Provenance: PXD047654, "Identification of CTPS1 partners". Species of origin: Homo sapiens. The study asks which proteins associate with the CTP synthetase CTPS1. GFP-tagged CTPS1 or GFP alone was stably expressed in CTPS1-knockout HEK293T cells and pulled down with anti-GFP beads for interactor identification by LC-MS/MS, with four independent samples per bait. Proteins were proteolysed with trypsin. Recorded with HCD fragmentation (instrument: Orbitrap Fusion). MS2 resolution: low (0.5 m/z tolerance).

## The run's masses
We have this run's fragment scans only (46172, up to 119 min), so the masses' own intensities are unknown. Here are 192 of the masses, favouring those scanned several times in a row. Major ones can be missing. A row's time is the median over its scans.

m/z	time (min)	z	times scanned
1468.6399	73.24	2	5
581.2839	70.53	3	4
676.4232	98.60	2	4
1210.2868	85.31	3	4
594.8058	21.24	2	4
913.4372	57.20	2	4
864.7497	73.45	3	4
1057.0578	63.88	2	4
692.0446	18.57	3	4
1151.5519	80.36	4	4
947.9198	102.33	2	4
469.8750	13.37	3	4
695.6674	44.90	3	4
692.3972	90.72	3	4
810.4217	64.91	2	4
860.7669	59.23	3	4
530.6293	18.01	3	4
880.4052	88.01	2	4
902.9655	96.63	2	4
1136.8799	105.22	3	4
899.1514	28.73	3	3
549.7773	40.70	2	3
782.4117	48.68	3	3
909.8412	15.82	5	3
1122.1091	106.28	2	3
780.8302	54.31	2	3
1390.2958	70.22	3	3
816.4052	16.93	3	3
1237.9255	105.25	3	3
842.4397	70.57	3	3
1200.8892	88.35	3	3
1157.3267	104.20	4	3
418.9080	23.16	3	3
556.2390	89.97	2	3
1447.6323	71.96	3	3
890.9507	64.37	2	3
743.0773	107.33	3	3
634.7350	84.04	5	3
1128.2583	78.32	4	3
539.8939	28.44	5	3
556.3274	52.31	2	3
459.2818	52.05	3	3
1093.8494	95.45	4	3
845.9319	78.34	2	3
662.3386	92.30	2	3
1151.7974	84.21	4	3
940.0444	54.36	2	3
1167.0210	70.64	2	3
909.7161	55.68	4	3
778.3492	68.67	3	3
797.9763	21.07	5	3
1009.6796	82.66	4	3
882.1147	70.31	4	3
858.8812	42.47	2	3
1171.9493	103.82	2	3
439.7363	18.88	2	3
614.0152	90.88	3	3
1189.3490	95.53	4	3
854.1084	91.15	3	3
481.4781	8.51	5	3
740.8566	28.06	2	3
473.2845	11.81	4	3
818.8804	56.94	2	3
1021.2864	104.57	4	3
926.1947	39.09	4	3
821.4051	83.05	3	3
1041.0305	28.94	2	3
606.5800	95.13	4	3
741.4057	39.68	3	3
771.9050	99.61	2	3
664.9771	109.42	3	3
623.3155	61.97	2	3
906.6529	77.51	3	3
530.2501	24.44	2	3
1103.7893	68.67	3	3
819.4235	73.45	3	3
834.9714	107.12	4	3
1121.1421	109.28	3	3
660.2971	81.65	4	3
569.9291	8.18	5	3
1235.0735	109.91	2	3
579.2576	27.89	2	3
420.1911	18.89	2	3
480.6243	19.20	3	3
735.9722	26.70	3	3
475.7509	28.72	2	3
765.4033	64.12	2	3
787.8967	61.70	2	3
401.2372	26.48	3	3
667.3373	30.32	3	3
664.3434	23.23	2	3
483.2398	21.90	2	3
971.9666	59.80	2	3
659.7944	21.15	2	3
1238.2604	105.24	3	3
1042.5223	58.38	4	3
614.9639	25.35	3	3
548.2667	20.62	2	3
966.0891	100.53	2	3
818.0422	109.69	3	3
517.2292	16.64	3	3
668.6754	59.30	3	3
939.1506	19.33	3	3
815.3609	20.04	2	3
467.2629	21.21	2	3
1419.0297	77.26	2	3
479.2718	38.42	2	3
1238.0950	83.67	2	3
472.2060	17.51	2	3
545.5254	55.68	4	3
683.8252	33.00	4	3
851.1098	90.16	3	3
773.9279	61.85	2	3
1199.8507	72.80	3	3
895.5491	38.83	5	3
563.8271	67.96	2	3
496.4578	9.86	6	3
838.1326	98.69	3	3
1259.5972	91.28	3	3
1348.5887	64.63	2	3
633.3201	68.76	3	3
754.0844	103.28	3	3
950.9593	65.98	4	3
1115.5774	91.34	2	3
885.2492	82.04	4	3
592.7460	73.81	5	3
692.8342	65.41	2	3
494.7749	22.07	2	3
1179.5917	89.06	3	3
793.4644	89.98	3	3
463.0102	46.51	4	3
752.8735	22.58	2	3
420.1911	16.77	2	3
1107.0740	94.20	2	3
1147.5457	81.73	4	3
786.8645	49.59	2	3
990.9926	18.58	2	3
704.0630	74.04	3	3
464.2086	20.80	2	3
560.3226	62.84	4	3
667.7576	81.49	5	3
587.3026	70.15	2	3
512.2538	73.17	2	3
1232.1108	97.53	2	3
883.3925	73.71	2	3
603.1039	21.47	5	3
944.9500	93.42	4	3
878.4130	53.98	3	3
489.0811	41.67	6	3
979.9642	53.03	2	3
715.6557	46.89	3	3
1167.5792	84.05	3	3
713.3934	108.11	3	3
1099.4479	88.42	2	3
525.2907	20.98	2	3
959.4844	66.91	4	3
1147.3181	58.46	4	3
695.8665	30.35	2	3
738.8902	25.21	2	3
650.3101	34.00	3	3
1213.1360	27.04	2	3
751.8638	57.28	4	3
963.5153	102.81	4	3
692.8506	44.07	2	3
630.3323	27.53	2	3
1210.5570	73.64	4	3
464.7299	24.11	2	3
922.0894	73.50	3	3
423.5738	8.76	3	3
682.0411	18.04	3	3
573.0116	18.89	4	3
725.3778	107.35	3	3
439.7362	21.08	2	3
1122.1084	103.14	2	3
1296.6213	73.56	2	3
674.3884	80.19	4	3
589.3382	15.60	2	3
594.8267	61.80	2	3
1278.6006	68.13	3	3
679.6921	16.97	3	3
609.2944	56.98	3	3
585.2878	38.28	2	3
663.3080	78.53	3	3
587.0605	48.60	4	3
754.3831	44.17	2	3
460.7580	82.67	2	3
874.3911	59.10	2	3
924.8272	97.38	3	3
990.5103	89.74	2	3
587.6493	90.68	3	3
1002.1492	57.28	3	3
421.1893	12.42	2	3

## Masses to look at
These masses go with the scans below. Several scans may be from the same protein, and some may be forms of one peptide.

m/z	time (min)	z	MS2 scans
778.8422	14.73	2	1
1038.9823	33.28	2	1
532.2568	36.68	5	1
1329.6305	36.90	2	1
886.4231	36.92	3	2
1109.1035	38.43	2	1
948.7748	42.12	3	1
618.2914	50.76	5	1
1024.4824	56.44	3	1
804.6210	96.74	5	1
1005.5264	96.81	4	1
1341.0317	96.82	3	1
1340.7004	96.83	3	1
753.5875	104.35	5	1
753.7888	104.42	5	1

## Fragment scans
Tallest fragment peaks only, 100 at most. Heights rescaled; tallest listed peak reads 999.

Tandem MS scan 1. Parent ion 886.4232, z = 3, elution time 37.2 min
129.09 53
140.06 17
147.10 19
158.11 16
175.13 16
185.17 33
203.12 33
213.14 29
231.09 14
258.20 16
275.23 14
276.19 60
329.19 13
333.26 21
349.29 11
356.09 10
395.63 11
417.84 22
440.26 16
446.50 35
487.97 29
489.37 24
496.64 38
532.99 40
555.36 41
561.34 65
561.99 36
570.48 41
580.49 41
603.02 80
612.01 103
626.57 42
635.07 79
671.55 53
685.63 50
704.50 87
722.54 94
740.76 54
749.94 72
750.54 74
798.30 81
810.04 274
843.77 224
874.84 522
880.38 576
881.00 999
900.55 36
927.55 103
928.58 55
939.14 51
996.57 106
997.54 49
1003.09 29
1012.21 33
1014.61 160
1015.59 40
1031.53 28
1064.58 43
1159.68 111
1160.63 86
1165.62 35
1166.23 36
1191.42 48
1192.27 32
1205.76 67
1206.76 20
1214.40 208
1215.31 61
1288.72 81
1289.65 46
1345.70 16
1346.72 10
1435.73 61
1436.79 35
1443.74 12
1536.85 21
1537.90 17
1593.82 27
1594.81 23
Leading candidate: ETPPRFAQHGTFEYEYSQRWK
Reliability: 99%
Peak annotations: 129.09 = y1-18 | 203.12 = a2 | 213.14 = b2-18 | 333.26 = y2 | 489.37 = y3 | 532.99 = b9^2+ | 561.34 = b10^2+ | 580.49 = y8^2+ | 603.02 = b11-18^2+ | 612.01 = b11^2+ | 685.63 = b12^2+ | 704.50 = y5 | 749.94 = b13^2+ | 810.04 = y19^3+ | 843.77 = y20^3+ | 880.38 = prec-18^3+ | 927.55 = b8 | 928.58 = b8 isotope | 996.57 = y7 | 997.54 = y7 isotope | 1012.21 = b17-18^2+ | 1064.58 = b9 | 1159.68 = y8 | 1160.63 = y8 isotope | 1165.62 = y18^2+ | 1214.40 = y19^2+ | 1288.72 = y9 | 1289.65 = y9 isotope | 1435.73 = y10 | 1436.79 = y10 isotope | 1536.85 = y11 | 1537.90 = y11 isotope | 1593.82 = y12 | 1594.81 = y12 isotope

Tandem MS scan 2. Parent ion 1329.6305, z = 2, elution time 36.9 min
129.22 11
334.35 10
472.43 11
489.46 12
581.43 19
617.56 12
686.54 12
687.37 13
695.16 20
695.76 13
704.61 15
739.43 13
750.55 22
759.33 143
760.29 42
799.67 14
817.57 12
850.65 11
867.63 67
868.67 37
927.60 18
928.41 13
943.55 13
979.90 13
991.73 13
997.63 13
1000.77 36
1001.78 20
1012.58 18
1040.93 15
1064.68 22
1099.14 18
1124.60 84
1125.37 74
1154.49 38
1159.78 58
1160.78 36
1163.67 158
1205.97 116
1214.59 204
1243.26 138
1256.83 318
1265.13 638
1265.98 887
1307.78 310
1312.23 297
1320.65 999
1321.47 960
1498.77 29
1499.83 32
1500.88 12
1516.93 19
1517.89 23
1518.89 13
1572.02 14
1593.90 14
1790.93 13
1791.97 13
Leading candidate: ETPPRFAQHGTFEYEYSQRWK as its M+1 isotope
Reliability: 75%
Also possible: ETPPRFAQ(+0.98)HGTFEYEYSQRWK (prob. 10%)
The 1 Da shift has two readings: isotope or deamidation.
Peak annotations, taking the likeliest candidate: 489.46 = y3 | 867.63 = y6 | 868.67 = y6 isotope | 1064.68 = b9 | 1159.78 = y8 | 1160.78 = y8 isotope | 1498.77 = b13 | 1499.83 = b13 isotope | 1790.93 = b15 | 1791.97 = b15 isotope

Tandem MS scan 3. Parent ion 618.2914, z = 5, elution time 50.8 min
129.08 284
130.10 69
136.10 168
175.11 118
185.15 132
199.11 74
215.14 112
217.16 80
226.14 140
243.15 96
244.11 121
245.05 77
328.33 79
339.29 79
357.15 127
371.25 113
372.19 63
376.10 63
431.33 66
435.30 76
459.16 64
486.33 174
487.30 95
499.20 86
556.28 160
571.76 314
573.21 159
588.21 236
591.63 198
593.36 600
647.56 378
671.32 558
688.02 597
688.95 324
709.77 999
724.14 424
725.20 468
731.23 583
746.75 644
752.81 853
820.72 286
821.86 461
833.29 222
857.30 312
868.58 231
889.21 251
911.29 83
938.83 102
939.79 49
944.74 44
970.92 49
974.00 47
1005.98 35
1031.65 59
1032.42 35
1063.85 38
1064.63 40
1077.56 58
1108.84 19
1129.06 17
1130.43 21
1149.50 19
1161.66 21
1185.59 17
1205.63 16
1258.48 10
Leading candidate: DKLESEMEDAYHEHQANLLRQDLM(+15.99)R
Reliability: 99%
Peak annotations: 136.10 = imm. Y | 175.11 = y1 | 226.14 = b2-18 | 244.11 = b2 | 339.29 = b3-18 | 357.15 = b3 | 435.30 = y3 | 486.33 = b4 | 556.28 = b5-17 | 573.21 = b5 | 588.21 = y9^2+ | 593.36 = y14^3+ | 647.56 = y15^3+ | 671.32 = y16^3+ | 709.77 = y17^3+ | 725.20 = b12^2+ | 820.72 = y13^2+ | 833.29 = b7 | 889.21 = y14^2+ | 911.29 = y22^3+ | 970.92 = y15^2+ | 1063.85 = y17^2+ | 1077.56 = b9 | 1130.43 = b10-18

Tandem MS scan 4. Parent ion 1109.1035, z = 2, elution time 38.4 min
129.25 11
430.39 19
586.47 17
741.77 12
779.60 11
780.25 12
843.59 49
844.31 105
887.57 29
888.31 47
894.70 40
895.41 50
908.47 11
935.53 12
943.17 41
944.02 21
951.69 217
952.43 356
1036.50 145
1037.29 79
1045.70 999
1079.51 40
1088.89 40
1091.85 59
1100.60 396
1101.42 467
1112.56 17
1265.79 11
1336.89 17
Leading candidate: ISDSEGFKANLSLLRRPGEK
Reliability: 90%
Peak annotations: 129.25 = y1-18 | 430.39 = y4 | 586.47 = y5 | 843.59 = y15^2+ | 894.70 = b16^2+ | 935.53 = b9 | 951.69 = y8-17 or y17^2+ | 1036.50 = b19^2+

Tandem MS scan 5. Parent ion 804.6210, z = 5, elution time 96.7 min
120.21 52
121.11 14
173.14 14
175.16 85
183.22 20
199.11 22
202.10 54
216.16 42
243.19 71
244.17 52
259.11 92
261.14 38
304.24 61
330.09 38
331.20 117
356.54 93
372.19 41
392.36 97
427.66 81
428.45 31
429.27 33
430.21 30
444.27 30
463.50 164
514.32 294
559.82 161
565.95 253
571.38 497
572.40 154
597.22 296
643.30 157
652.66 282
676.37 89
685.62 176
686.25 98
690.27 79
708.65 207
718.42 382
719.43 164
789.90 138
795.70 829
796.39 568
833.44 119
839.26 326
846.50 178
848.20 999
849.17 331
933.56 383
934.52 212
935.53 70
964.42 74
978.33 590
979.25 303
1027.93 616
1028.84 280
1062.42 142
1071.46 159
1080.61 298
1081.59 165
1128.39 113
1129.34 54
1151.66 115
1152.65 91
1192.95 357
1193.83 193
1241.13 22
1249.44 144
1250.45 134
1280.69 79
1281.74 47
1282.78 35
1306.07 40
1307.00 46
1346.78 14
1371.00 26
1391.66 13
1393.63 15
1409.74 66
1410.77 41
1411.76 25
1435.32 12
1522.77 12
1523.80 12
Leading candidate: VRFATHAAALSVRNLSPYVSNELLEEAFSQFGPIER
Reliability: 99%
Peak annotations: 120.21 = imm. F | 175.16 = y1 | 202.10 = b3^2+ | 304.24 = y2 | 392.36 = b7^2+ | 463.50 = b9^2+ | 514.32 = y4 | 571.38 = y5 | 572.40 = y5 isotope | 652.66 = b18^3+ | 685.62 = b19^3+ | 718.42 = y6 | 719.43 = y6 isotope | 795.70 = b22^3+ | 833.44 = b23^3+ | 846.50 = y7 | 848.20 = b16^2+ | 933.56 = y8 | 934.52 = y8 isotope | 978.33 = b18^2+ | 1027.93 = b19^2+ | 1071.46 = b20^2+ | 1080.61 = y9 | 1081.59 = y9 isotope | 1128.39 = b21^2+ | 1151.66 = y10 | 1152.65 = y10 isotope | 1192.95 = b22^2+ | 1249.44 = b23^2+ | 1280.69 = y11 | 1281.74 = y11 isotope | 1409.74 = y12 | 1410.77 = y12 isotope | 1522.77 = y13 | 1523.80 = y13 isotope

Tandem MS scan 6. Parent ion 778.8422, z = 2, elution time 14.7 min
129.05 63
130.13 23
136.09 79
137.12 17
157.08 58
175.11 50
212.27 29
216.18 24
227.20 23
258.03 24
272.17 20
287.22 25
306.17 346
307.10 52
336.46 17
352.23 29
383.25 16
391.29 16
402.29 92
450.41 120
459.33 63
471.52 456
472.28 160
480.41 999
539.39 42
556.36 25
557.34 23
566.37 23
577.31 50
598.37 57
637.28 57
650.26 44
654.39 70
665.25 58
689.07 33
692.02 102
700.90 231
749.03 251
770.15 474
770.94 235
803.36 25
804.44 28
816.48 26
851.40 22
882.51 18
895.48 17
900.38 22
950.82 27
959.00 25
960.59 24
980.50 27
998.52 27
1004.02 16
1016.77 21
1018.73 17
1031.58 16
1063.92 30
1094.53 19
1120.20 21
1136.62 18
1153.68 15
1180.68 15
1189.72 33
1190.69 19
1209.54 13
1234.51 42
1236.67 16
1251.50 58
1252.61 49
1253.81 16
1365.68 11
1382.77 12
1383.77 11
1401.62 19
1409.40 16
Leading candidate: MGYMDPRERDMR
Reliability: 98%
Peak annotations: 136.09 = imm. Y | 157.08 = y1-18 | 175.11 = y1 | 306.17 = y2 | 352.23 = b3 | 471.52 = y7-18^2+ | 480.41 = y7^2+ | 577.31 = y4 | 692.02 = b11^2+ | 770.15 = prec-18^2+ | 851.40 = b7 | 980.50 = b8 | 1234.51 = b10-17 | 1251.50 = b10 | 1252.61 = b10 isotope

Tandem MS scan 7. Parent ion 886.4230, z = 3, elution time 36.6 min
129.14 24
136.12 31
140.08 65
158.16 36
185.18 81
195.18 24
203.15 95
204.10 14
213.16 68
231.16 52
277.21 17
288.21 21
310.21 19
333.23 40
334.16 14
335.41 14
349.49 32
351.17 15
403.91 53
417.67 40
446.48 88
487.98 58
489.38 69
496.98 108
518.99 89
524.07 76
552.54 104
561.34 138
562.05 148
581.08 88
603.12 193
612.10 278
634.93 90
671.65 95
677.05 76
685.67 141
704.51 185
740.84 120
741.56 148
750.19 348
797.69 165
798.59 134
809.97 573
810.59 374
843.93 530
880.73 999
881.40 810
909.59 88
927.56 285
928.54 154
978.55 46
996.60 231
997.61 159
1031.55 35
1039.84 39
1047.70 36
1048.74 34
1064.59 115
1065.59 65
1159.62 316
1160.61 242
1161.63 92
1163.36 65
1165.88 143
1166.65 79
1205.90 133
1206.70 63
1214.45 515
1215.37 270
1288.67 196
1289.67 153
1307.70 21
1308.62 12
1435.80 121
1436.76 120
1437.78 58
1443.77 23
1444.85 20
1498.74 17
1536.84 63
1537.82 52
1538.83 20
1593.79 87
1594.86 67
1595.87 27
Same precursor as scan 1. The peaks in common include that scan's y8, y9, y10, y11, y12, y18^2+, y19^2+ and y19^3+.
Leading candidate: ETPPRFAQHGTFEYEYSQRWK
Reliability: 99%
Peak annotations: 129.14 = y1-18 | 136.12 = imm. Y | 203.15 = a2 | 231.16 = b2 | 333.23 = y2 | 489.38 = y3 | 552.54 = b10-18^2+ | 561.34 = b10^2+ | 603.12 = b11-18^2+ | 612.10 = b11^2+ | 685.67 = b12^2+ | 704.51 = y5 | 740.84 = b13-18^2+ | 750.19 = b13^2+ | 797.69 = y12^2+ | 809.97 = y19^3+ | 880.73 = prec-18^3+ | 909.59 = b8-18 | 927.56 = b8 | 928.54 = b8 isotope | 978.55 = y7-18 | 996.60 = y7 | 997.61 = y7 isotope | 1064.59 = b9 | 1065.59 = b9 isotope | 1159.62 = y8 | 1160.61 = y8 isotope | 1163.36 = b19^2+ | 1165.88 = y18^2+ | 1214.45 = y19^2+ | 1288.67 = y9 | 1289.67 = y9 isotope | 1435.80 = y10 | 1436.76 = y10 isotope | 1498.74 = b13 | 1536.84 = y11 | 1537.82 = y11 isotope | 1593.79 = y12 | 1594.86 = y12 isotope

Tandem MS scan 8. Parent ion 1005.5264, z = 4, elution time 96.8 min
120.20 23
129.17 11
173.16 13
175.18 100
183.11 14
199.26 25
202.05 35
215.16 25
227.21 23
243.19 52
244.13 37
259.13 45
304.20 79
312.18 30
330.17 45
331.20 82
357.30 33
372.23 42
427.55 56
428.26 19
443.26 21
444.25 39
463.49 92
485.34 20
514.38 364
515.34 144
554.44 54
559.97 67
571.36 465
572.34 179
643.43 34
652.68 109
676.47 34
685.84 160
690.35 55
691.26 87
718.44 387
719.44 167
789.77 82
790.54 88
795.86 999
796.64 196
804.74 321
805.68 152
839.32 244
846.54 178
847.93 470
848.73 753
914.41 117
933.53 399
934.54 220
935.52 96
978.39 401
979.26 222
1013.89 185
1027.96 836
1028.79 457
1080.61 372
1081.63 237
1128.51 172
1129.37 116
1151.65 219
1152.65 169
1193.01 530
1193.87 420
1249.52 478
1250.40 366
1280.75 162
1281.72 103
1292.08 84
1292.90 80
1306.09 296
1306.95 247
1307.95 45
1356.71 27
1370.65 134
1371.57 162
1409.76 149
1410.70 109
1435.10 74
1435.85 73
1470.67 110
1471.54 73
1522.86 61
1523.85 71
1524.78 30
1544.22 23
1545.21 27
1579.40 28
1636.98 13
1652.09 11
The same neutral mass as scan 5, in a different charge state and at about the same time. The peaks in common include that scan's y6, y7, y8, y9, y10, y11, y12 and y13.
Leading candidate: VRFATHAAALSVRNLSPYVSNELLEEAFSQFGPIER
Reliability: 99%
Peak annotations: 120.20 = imm. F | 175.18 = y1 | 304.20 = y2 | 463.49 = b9^2+ | 514.38 = y4 | 515.34 = y4 isotope | 571.36 = y5 | 572.34 = y5 isotope | 652.68 = b18^3+ | 691.26 = b13^2+ | 718.44 = y6 | 719.44 = y6 isotope | 795.86 = b22^3+ | 804.74 = b15^2+ | 846.54 = y7 | 847.93 = b16^2+ | 933.53 = y8 | 934.54 = y8 isotope | 978.39 = b18^2+ | 1027.96 = b19^2+ | 1080.61 = y9 | 1081.63 = y9 isotope | 1128.51 = b21^2+ | 1151.65 = y10 | 1152.65 = y10 isotope | 1193.01 = b22^2+ | 1249.52 = b23^2+ | 1280.75 = y11 | 1281.72 = y11 isotope | 1306.09 = b24^2+ | 1370.65 = b25^2+ | 1409.76 = y12 | 1410.70 = y12 isotope | 1435.10 = b26^2+ | 1470.67 = b27^2+ | 1522.86 = y13 | 1523.85 = y13 isotope

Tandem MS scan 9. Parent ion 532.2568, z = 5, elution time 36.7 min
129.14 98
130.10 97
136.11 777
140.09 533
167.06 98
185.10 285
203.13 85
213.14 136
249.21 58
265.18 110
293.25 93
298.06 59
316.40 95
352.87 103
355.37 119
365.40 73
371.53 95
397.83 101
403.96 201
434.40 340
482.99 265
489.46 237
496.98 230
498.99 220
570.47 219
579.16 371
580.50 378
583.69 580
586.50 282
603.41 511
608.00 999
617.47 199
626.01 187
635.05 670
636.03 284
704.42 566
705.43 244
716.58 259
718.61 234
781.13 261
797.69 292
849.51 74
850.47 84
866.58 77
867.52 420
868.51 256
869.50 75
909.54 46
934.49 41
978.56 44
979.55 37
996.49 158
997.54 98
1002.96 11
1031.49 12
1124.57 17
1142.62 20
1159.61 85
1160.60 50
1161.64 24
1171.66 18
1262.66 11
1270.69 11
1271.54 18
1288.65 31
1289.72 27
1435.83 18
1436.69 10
The same neutral mass as scan 1, at another charge. Recurring here: that scan's y3, y5, y7, y8, y8^2+, y9 and y10.
Leading candidate: ETPPRFAQHGTFEYEYSQRWK
Reliability: 99%
Peak annotations: 129.14 = y1-18 | 136.11 = imm. Y | 167.06 = y2^2+ | 203.13 = a2 | 213.14 = b2-18 or b4^2+ | 352.87 = y5^2+ | 434.40 = y6^2+ | 489.46 = y3 | 498.99 = y7^2+ | 580.50 = y8^2+ | 617.47 = y4 | 704.42 = y5 | 705.43 = y5 isotope | 718.61 = y10^2+ | 797.69 = y12^2+ | 849.51 = y6-18 | 850.47 = y6-17 | 867.52 = y6 | 868.51 = y6 isotope | 909.54 = b8-18 | 978.56 = y7-18 | 996.49 = y7 | 997.54 = y7 isotope | 1159.61 = y8 | 1160.60 = y8 isotope | 1288.65 = y9 | 1289.72 = y9 isotope | 1435.83 = y10 | 1436.69 = y10 isotope

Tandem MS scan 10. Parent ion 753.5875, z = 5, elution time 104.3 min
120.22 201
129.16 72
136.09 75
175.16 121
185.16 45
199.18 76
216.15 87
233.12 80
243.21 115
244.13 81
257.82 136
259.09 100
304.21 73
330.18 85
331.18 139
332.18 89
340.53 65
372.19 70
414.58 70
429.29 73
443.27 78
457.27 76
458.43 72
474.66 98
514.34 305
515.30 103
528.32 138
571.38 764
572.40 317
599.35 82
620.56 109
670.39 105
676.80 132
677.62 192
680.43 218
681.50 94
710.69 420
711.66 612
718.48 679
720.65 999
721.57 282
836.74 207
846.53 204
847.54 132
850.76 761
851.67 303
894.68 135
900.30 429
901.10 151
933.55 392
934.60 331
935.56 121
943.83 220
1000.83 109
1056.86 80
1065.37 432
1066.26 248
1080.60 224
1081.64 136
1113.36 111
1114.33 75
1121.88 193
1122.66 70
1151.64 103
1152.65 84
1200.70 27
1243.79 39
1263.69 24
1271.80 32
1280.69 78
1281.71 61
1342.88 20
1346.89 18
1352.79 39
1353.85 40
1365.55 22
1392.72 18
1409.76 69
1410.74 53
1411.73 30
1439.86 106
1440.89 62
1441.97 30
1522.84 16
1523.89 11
Relative to scan 5, the neutral mass is about 255.17 Da lighter. Recurring here: that scan's y6, y7, y8, y9, y10, y11, y12 and y13. Shifted by that mass, divided by the ion's charge: scan 5's b16^2+ to 720.65 (b14^2+ here), b18^2+ to 850.76 (b16^2+ here), b19^2+ to 900.30 (b17^2+ here), b20^2+ to 943.83 (b18^2+ here), b21^2+ to 1000.83 (b19^2+ here).
Leading candidate: FATHAAALSVRNLSPYVSNELLEEAFSQFGPIER
Reliability: 99%
Peak annotations: 120.22 = imm. F | 136.09 = imm. Y | 175.16 = y1 | 257.82 = y4^2+ | 304.21 = y2 | 429.29 = a4 | 457.27 = b4 | 514.34 = y4 | 515.30 = y4 isotope | 528.32 = b5 | 571.38 = y5 | 572.40 = y5 isotope | 599.35 = b6 | 620.56 = b12^2+ | 670.39 = b7 | 676.80 = b13^2+ | 710.69 = b20^3+ | 718.48 = y6 | 720.65 = b14^2+ | 846.53 = y7 | 847.54 = y7 isotope | 850.76 = b16^2+ | 900.30 = b17^2+ | 933.55 = y8 | 943.83 = b18^2+ | 1000.83 = b19^2+ | 1065.37 = b20^2+ or b29^3+ | 1080.60 = y9 | 1081.64 = y9 isotope | 1121.88 = b21^2+ | 1151.64 = y10 | 1152.65 = y10 isotope | 1280.69 = y11 | 1281.71 = y11 isotope | 1352.79 = b13 | 1353.85 = b13 isotope | 1409.76 = y12 | 1410.74 = y12 isotope | 1439.86 = b14 | 1440.89 = b14 isotope | 1522.84 = y13 | 1523.89 = y13 isotope

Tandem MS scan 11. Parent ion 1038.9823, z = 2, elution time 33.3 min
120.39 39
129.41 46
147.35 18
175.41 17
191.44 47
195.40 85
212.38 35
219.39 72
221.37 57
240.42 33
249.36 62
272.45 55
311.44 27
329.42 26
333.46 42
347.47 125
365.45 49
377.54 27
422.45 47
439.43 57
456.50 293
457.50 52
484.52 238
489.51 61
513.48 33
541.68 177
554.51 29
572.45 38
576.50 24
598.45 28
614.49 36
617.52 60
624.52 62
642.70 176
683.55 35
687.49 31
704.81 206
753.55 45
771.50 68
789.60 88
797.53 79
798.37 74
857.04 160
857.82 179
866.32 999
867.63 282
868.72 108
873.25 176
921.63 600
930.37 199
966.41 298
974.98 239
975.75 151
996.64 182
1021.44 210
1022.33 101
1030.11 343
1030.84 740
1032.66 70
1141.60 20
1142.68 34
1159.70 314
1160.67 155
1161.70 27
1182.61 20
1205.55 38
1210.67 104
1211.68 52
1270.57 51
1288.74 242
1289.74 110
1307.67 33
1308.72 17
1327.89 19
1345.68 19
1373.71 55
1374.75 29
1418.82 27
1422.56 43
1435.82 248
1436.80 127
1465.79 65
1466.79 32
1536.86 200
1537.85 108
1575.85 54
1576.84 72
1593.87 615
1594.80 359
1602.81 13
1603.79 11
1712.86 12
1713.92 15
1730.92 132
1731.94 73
Against scan 7, this peptide measures about 580.30 Da lighter. Recurring here: that scan's y3, y7, y8, y9, y10, y11, y12 and y12^2+. Shifted by that mass, divided by the ion's charge: that scan's b8 to 347.47 (b3 here), b9 to 484.52 (b4 here), b19^2+ to 873.25 (b14^2+ here).
Leading candidate: FAQHGTFEYEYSQRWK
Reliability: 99%
Peak annotations: 147.35 = y1 | 219.39 = b2 | 329.42 = b3-18 | 333.46 = y2 | 347.47 = b3 | 456.50 = a4 | 484.52 = b4 | 489.51 = y3 | 513.48 = a5 | 541.68 = b9^2+ | 614.49 = a6 | 617.52 = y4 | 624.52 = b6-18 | 771.50 = b7-18 | 789.60 = b7 | 797.53 = y12^2+ | 857.04 = y13-18^2+ | 866.32 = y13^2+ | 867.63 = y6 | 868.72 = y6 isotope | 873.25 = b14^2+ | 930.37 = y14^2+ | 996.64 = y7 | 1030.11 = prec-18^2+ | 1141.60 = y8-18 | 1142.68 = y8-17 | 1159.70 = y8 | 1160.67 = y8 isotope | 1182.61 = a10 | 1210.67 = b10 | 1211.68 = b10 isotope | 1288.74 = y9 | 1289.74 = y9 isotope | 1373.71 = b11 | 1374.75 = b11 isotope | 1418.82 = y10-17 | 1435.82 = y10 | 1436.80 = y10 isotope | 1536.86 = y11 | 1537.85 = y11 isotope | 1575.85 = y12-18 | 1576.84 = y12-17 | 1593.87 = y12 | 1594.80 = y12 isotope | 1712.86 = y13-18 | 1713.92 = y13-17 | 1730.92 = y13 | 1731.94 = y13 isotope

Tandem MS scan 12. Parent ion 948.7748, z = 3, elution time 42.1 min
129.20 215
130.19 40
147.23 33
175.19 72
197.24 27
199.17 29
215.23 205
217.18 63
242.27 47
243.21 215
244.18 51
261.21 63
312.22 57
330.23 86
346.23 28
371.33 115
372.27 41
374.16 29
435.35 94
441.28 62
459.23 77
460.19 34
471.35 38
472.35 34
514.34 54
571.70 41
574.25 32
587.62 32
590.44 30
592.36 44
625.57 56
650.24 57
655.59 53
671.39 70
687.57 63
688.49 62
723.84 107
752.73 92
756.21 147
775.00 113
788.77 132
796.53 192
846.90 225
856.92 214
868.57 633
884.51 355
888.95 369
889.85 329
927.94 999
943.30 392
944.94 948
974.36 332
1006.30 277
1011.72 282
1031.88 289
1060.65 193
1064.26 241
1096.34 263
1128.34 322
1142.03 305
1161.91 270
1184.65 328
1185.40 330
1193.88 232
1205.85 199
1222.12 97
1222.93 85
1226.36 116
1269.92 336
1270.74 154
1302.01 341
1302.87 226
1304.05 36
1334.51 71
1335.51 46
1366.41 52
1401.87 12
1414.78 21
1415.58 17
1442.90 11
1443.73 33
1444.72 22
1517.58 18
Against scan 3, the neutral mass is about 243.12 Da lighter. Shared peaks include that scan's y1, y3 and y14^2+. Shifted by that mass: that scan's b4 to 243.21 (b2 here), b5 to 330.23 (b3 here), b7 to 590.44 (b5 here).
Leading candidate: LESEMEDAYHEHQANLLRQDLM(+15.99)R
Reliability: 99%
Peak annotations: 175.19 = y1 | 215.23 = a2 | 243.21 = b2 | 312.22 = b3-18 | 330.23 = b3 | 435.35 = y3 | 441.28 = b4-18 | 459.23 = b4 | 590.44 = b5 | 687.57 = y11^2+ | 752.73 = y18^3+ | 756.21 = y12^2+ | 888.95 = y14^2+ | 1006.30 = y16^2+ or b17^2+ | 1060.65 = y8 | 1128.34 = y18^2+ | 1184.65 = y19-18^2+ | 1193.88 = y19^2+ | 1205.85 = b20^2+ | 1302.01 = y21^2+ | 1334.51 = b11 | 1366.41 = y22^2+

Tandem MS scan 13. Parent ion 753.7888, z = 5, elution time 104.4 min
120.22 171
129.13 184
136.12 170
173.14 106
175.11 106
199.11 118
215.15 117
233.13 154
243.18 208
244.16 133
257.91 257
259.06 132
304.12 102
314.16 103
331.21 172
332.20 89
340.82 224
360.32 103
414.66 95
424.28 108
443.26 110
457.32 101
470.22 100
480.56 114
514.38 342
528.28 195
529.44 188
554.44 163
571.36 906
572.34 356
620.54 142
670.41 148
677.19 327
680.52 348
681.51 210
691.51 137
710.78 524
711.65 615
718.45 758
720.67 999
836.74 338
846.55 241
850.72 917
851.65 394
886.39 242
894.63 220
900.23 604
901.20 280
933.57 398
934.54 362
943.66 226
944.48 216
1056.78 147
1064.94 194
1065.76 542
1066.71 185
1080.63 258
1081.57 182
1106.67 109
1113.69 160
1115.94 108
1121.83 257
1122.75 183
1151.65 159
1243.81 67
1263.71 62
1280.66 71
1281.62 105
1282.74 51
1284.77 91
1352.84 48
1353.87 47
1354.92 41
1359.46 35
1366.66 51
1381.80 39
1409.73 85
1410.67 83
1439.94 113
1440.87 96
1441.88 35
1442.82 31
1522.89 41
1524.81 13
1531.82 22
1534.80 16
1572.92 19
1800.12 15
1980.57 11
Leading candidate: FATHAAALSVRNLSPYVSNELLEEAFSQFGPIER as its M+1 isotope
Reliability: 98%
Peak annotations: 120.22 = imm. F | 136.12 = imm. Y | 175.11 = y1 | 257.91 = y4^2+ | 304.12 = y2 | 457.32 = b4 | 514.38 = y4 | 528.28 = b5 | 554.44 = y5-17 or b11-18^2+ | 571.36 = y5 | 572.34 = y5 isotope | 620.54 = b12^2+ | 670.41 = b7 | 677.19 = b13^2+ | 710.78 = b20^3+ | 718.45 = y6 | 720.67 = b14^2+ | 846.55 = y7 | 850.72 = b16^2+ | 900.23 = b17^2+ | 933.57 = y8 | 943.66 = b18^2+ | 1080.63 = y9 | 1081.57 = y9 isotope | 1121.83 = b21^2+ | 1151.65 = y10 | 1280.66 = y11 | 1352.84 = b13 | 1353.87 = b13 isotope | 1409.73 = y12 | 1410.67 = y12 isotope | 1439.94 = b14 | 1440.87 = b14 isotope | 1522.89 = y13

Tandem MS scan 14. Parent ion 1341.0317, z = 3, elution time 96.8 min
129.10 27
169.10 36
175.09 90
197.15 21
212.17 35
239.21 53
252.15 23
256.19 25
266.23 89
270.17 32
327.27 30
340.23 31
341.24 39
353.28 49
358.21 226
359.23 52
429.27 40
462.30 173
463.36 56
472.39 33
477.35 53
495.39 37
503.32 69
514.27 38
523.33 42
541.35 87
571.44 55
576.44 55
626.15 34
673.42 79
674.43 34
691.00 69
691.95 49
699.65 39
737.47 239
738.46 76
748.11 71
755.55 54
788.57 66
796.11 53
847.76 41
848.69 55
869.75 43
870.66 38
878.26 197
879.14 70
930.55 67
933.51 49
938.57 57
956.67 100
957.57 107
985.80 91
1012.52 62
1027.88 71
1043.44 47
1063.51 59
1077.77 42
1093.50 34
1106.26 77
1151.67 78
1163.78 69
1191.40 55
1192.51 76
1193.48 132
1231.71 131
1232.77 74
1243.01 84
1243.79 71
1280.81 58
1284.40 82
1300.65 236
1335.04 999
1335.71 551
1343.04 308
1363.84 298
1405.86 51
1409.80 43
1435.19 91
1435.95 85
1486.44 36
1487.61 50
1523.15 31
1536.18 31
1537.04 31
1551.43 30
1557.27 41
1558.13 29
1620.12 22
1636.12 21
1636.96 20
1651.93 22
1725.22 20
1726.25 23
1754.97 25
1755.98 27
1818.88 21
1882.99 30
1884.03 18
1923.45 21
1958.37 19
Leading candidate: VRFATHAAALSVRNLSPYVSN(+0.98)ELLEEAFSQFGPIER as its M+1 isotope
Reliability: 35%
Also possible: VRFATHAAALSVRN(+0.98)LSPYVSNELLEEAFSQFGPIER as its M+1 isotope (prob. 35%); VRFATHAAALSVRNLSPYVSNELLEEAFSQFGPIER as its M+2 isotope (prob. 20%)
The 1 Da shift has two readings: isotope or deamidation.
Peak annotations, taking the likeliest candidate: 175.09 = y1 | 239.21 = b2-17 | 256.19 = b2 | 514.27 = y4 | 571.44 = y5 | 576.44 = y10^2+ | 691.00 = b13^2+ | 748.11 = b14^2+ | 933.51 = y8 | 957.57 = b26^3+ | 1063.51 = y9-17 | 1151.67 = y10 | 1193.48 = b22^2+ | 1280.81 = y11 | 1335.04 = prec-18^3+ | 1363.84 = b13-17 | 1409.80 = y12 | 1435.19 = b26^2+ | 1651.93 = b30^2+ | 1882.99 = y34^2+ | 1923.45 = b35^2+

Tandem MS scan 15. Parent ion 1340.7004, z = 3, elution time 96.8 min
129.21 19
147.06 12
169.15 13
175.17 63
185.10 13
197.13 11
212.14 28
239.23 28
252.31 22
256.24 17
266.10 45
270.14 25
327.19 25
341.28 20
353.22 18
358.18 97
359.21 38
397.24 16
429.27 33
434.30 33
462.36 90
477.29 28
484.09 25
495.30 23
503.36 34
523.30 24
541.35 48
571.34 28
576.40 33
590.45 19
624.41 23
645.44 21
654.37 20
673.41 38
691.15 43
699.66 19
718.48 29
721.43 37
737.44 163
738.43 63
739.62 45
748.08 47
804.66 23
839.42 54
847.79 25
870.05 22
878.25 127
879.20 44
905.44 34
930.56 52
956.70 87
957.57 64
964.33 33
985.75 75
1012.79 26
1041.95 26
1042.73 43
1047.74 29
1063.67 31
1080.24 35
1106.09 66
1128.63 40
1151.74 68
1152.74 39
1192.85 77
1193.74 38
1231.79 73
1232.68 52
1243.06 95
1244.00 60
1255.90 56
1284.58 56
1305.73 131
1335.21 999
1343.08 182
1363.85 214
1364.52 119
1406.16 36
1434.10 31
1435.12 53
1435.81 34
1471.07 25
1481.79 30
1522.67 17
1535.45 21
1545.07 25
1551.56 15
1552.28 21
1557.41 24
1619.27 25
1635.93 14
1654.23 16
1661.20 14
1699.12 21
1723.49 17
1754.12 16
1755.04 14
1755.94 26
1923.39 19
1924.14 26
Leading candidate: VRFATHAAALSVRNLSPYVSNELLEEAFSQFGPIER as its M+1 isotope
Reliability: 85%
Peak annotations: 175.17 = y1 | 239.23 = b2-17 | 256.24 = b2 | 571.34 = y5 | 576.40 = y10^2+ | 691.15 = b13^2+ | 718.48 = y6 | 748.08 = b14^2+ | 804.66 = b15^2+ | 1151.74 = y10 | 1152.74 = y10 isotope | 1192.85 = b22^2+ | 1305.73 = b24^2+ | 1363.85 = b13-17

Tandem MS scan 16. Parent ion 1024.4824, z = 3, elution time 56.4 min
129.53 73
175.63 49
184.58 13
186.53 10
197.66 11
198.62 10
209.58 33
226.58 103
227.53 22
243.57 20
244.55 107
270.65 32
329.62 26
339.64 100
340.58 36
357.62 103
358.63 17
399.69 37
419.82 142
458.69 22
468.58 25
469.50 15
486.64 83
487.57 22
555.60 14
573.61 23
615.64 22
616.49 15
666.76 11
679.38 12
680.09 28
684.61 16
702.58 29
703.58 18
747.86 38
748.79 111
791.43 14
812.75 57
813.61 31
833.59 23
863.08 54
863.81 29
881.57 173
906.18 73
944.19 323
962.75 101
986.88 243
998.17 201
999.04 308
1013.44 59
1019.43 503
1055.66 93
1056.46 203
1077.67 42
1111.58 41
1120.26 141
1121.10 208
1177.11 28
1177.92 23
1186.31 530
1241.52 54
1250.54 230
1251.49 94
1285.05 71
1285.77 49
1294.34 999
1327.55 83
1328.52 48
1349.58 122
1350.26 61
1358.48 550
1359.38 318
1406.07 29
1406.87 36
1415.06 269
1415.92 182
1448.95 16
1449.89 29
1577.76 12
Compared with scan 3, this peptide measures about 16.00 Da lighter. Recurring here: scan 3's b2, b3, b4, b5, b7 and b9. Moved by the same mass, divided by the ion's charge: that scan's y13^2+ to 812.75, y17^2+ to 1055.66, y22^3+ to 906.18.
Leading candidate: DKLESEMEDAYHEHQANLLRQDLMR
Reliability: 99%
Peak annotations: 226.58 = b2-18 | 244.55 = b2 | 329.62 = a3 | 339.64 = b3-18 | 357.62 = b3 | 358.63 = b3 isotope | 468.58 = b4-18 | 486.64 = b4 | 487.57 = b4 isotope | 573.61 = b5 | 702.58 = b6 | 812.75 = y13^2+ | 833.59 = b7 | 906.18 = y22^3+ | 962.75 = b8 or y15^2+ | 998.17 = y16^2+ | 1055.66 = y17^2+ | 1077.67 = b9 | 1120.26 = y18^2+ | 1241.52 = y20-18^2+ | 1250.54 = y20^2+ | 1285.05 = y21-18^2+ | 1327.55 = b22^2+ | 1349.58 = y22-18^2+ | 1358.48 = y22^2+ | 1406.07 = y23-18^2+ | 1415.06 = y23^2+ | 1448.95 = b12

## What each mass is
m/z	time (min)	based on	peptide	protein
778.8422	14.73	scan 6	MGYMDPRERDMR	SFPQ
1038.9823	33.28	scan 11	FAQHGTFEYEYSQRWK	SFPQ
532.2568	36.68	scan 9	ETPPRFAQHGTFEYEYSQRWK	SFPQ
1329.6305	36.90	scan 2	ETPPRFAQHGTFEYEYSQRWK as its M+1 isotope (uncertain)	SFPQ
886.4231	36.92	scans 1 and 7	ETPPRFAQHGTFEYEYSQRWK	SFPQ
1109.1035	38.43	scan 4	ISDSEGFKANLSLLRRPGEK	SFPQ
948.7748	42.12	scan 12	LESEMEDAYHEHQANLLRQDLM(+15.99)R	SFPQ
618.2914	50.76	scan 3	DKLESEMEDAYHEHQANLLRQDLM(+15.99)R	SFPQ
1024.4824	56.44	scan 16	DKLESEMEDAYHEHQANLLRQDLMR	SFPQ
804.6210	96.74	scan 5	VRFATHAAALSVRNLSPYVSNELLEEAFSQFGPIER	SFPQ
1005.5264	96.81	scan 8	VRFATHAAALSVRNLSPYVSNELLEEAFSQFGPIER	SFPQ
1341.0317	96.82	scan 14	VRFATHAAALSVRNLSPYVSN(+0.98)ELLEEAFSQFGPIER as its M+1 isotope (uncertain)	SFPQ
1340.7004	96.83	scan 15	VRFATHAAALSVRNLSPYVSNELLEEAFSQFGPIER as its M+1 isotope	SFPQ
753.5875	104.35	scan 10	FATHAAALSVRNLSPYVSNELLEEAFSQFGPIER	SFPQ
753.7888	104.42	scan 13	FATHAAALSVRNLSPYVSNELLEEAFSQFGPIER as its M+1 isotope	SFPQ

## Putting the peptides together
- Scans 1, 2, 3, 4, 5, 6, 7, 8, 9, 10, 11, 12, 13, 14, 15 and 16: 8 peptides of Splicing factor, proline- and glutamine-rich (SFPQ, P23246). These scans cover residues 272-291, 364-399, 475-495, 517-541 and 600-611 of its 707 residues.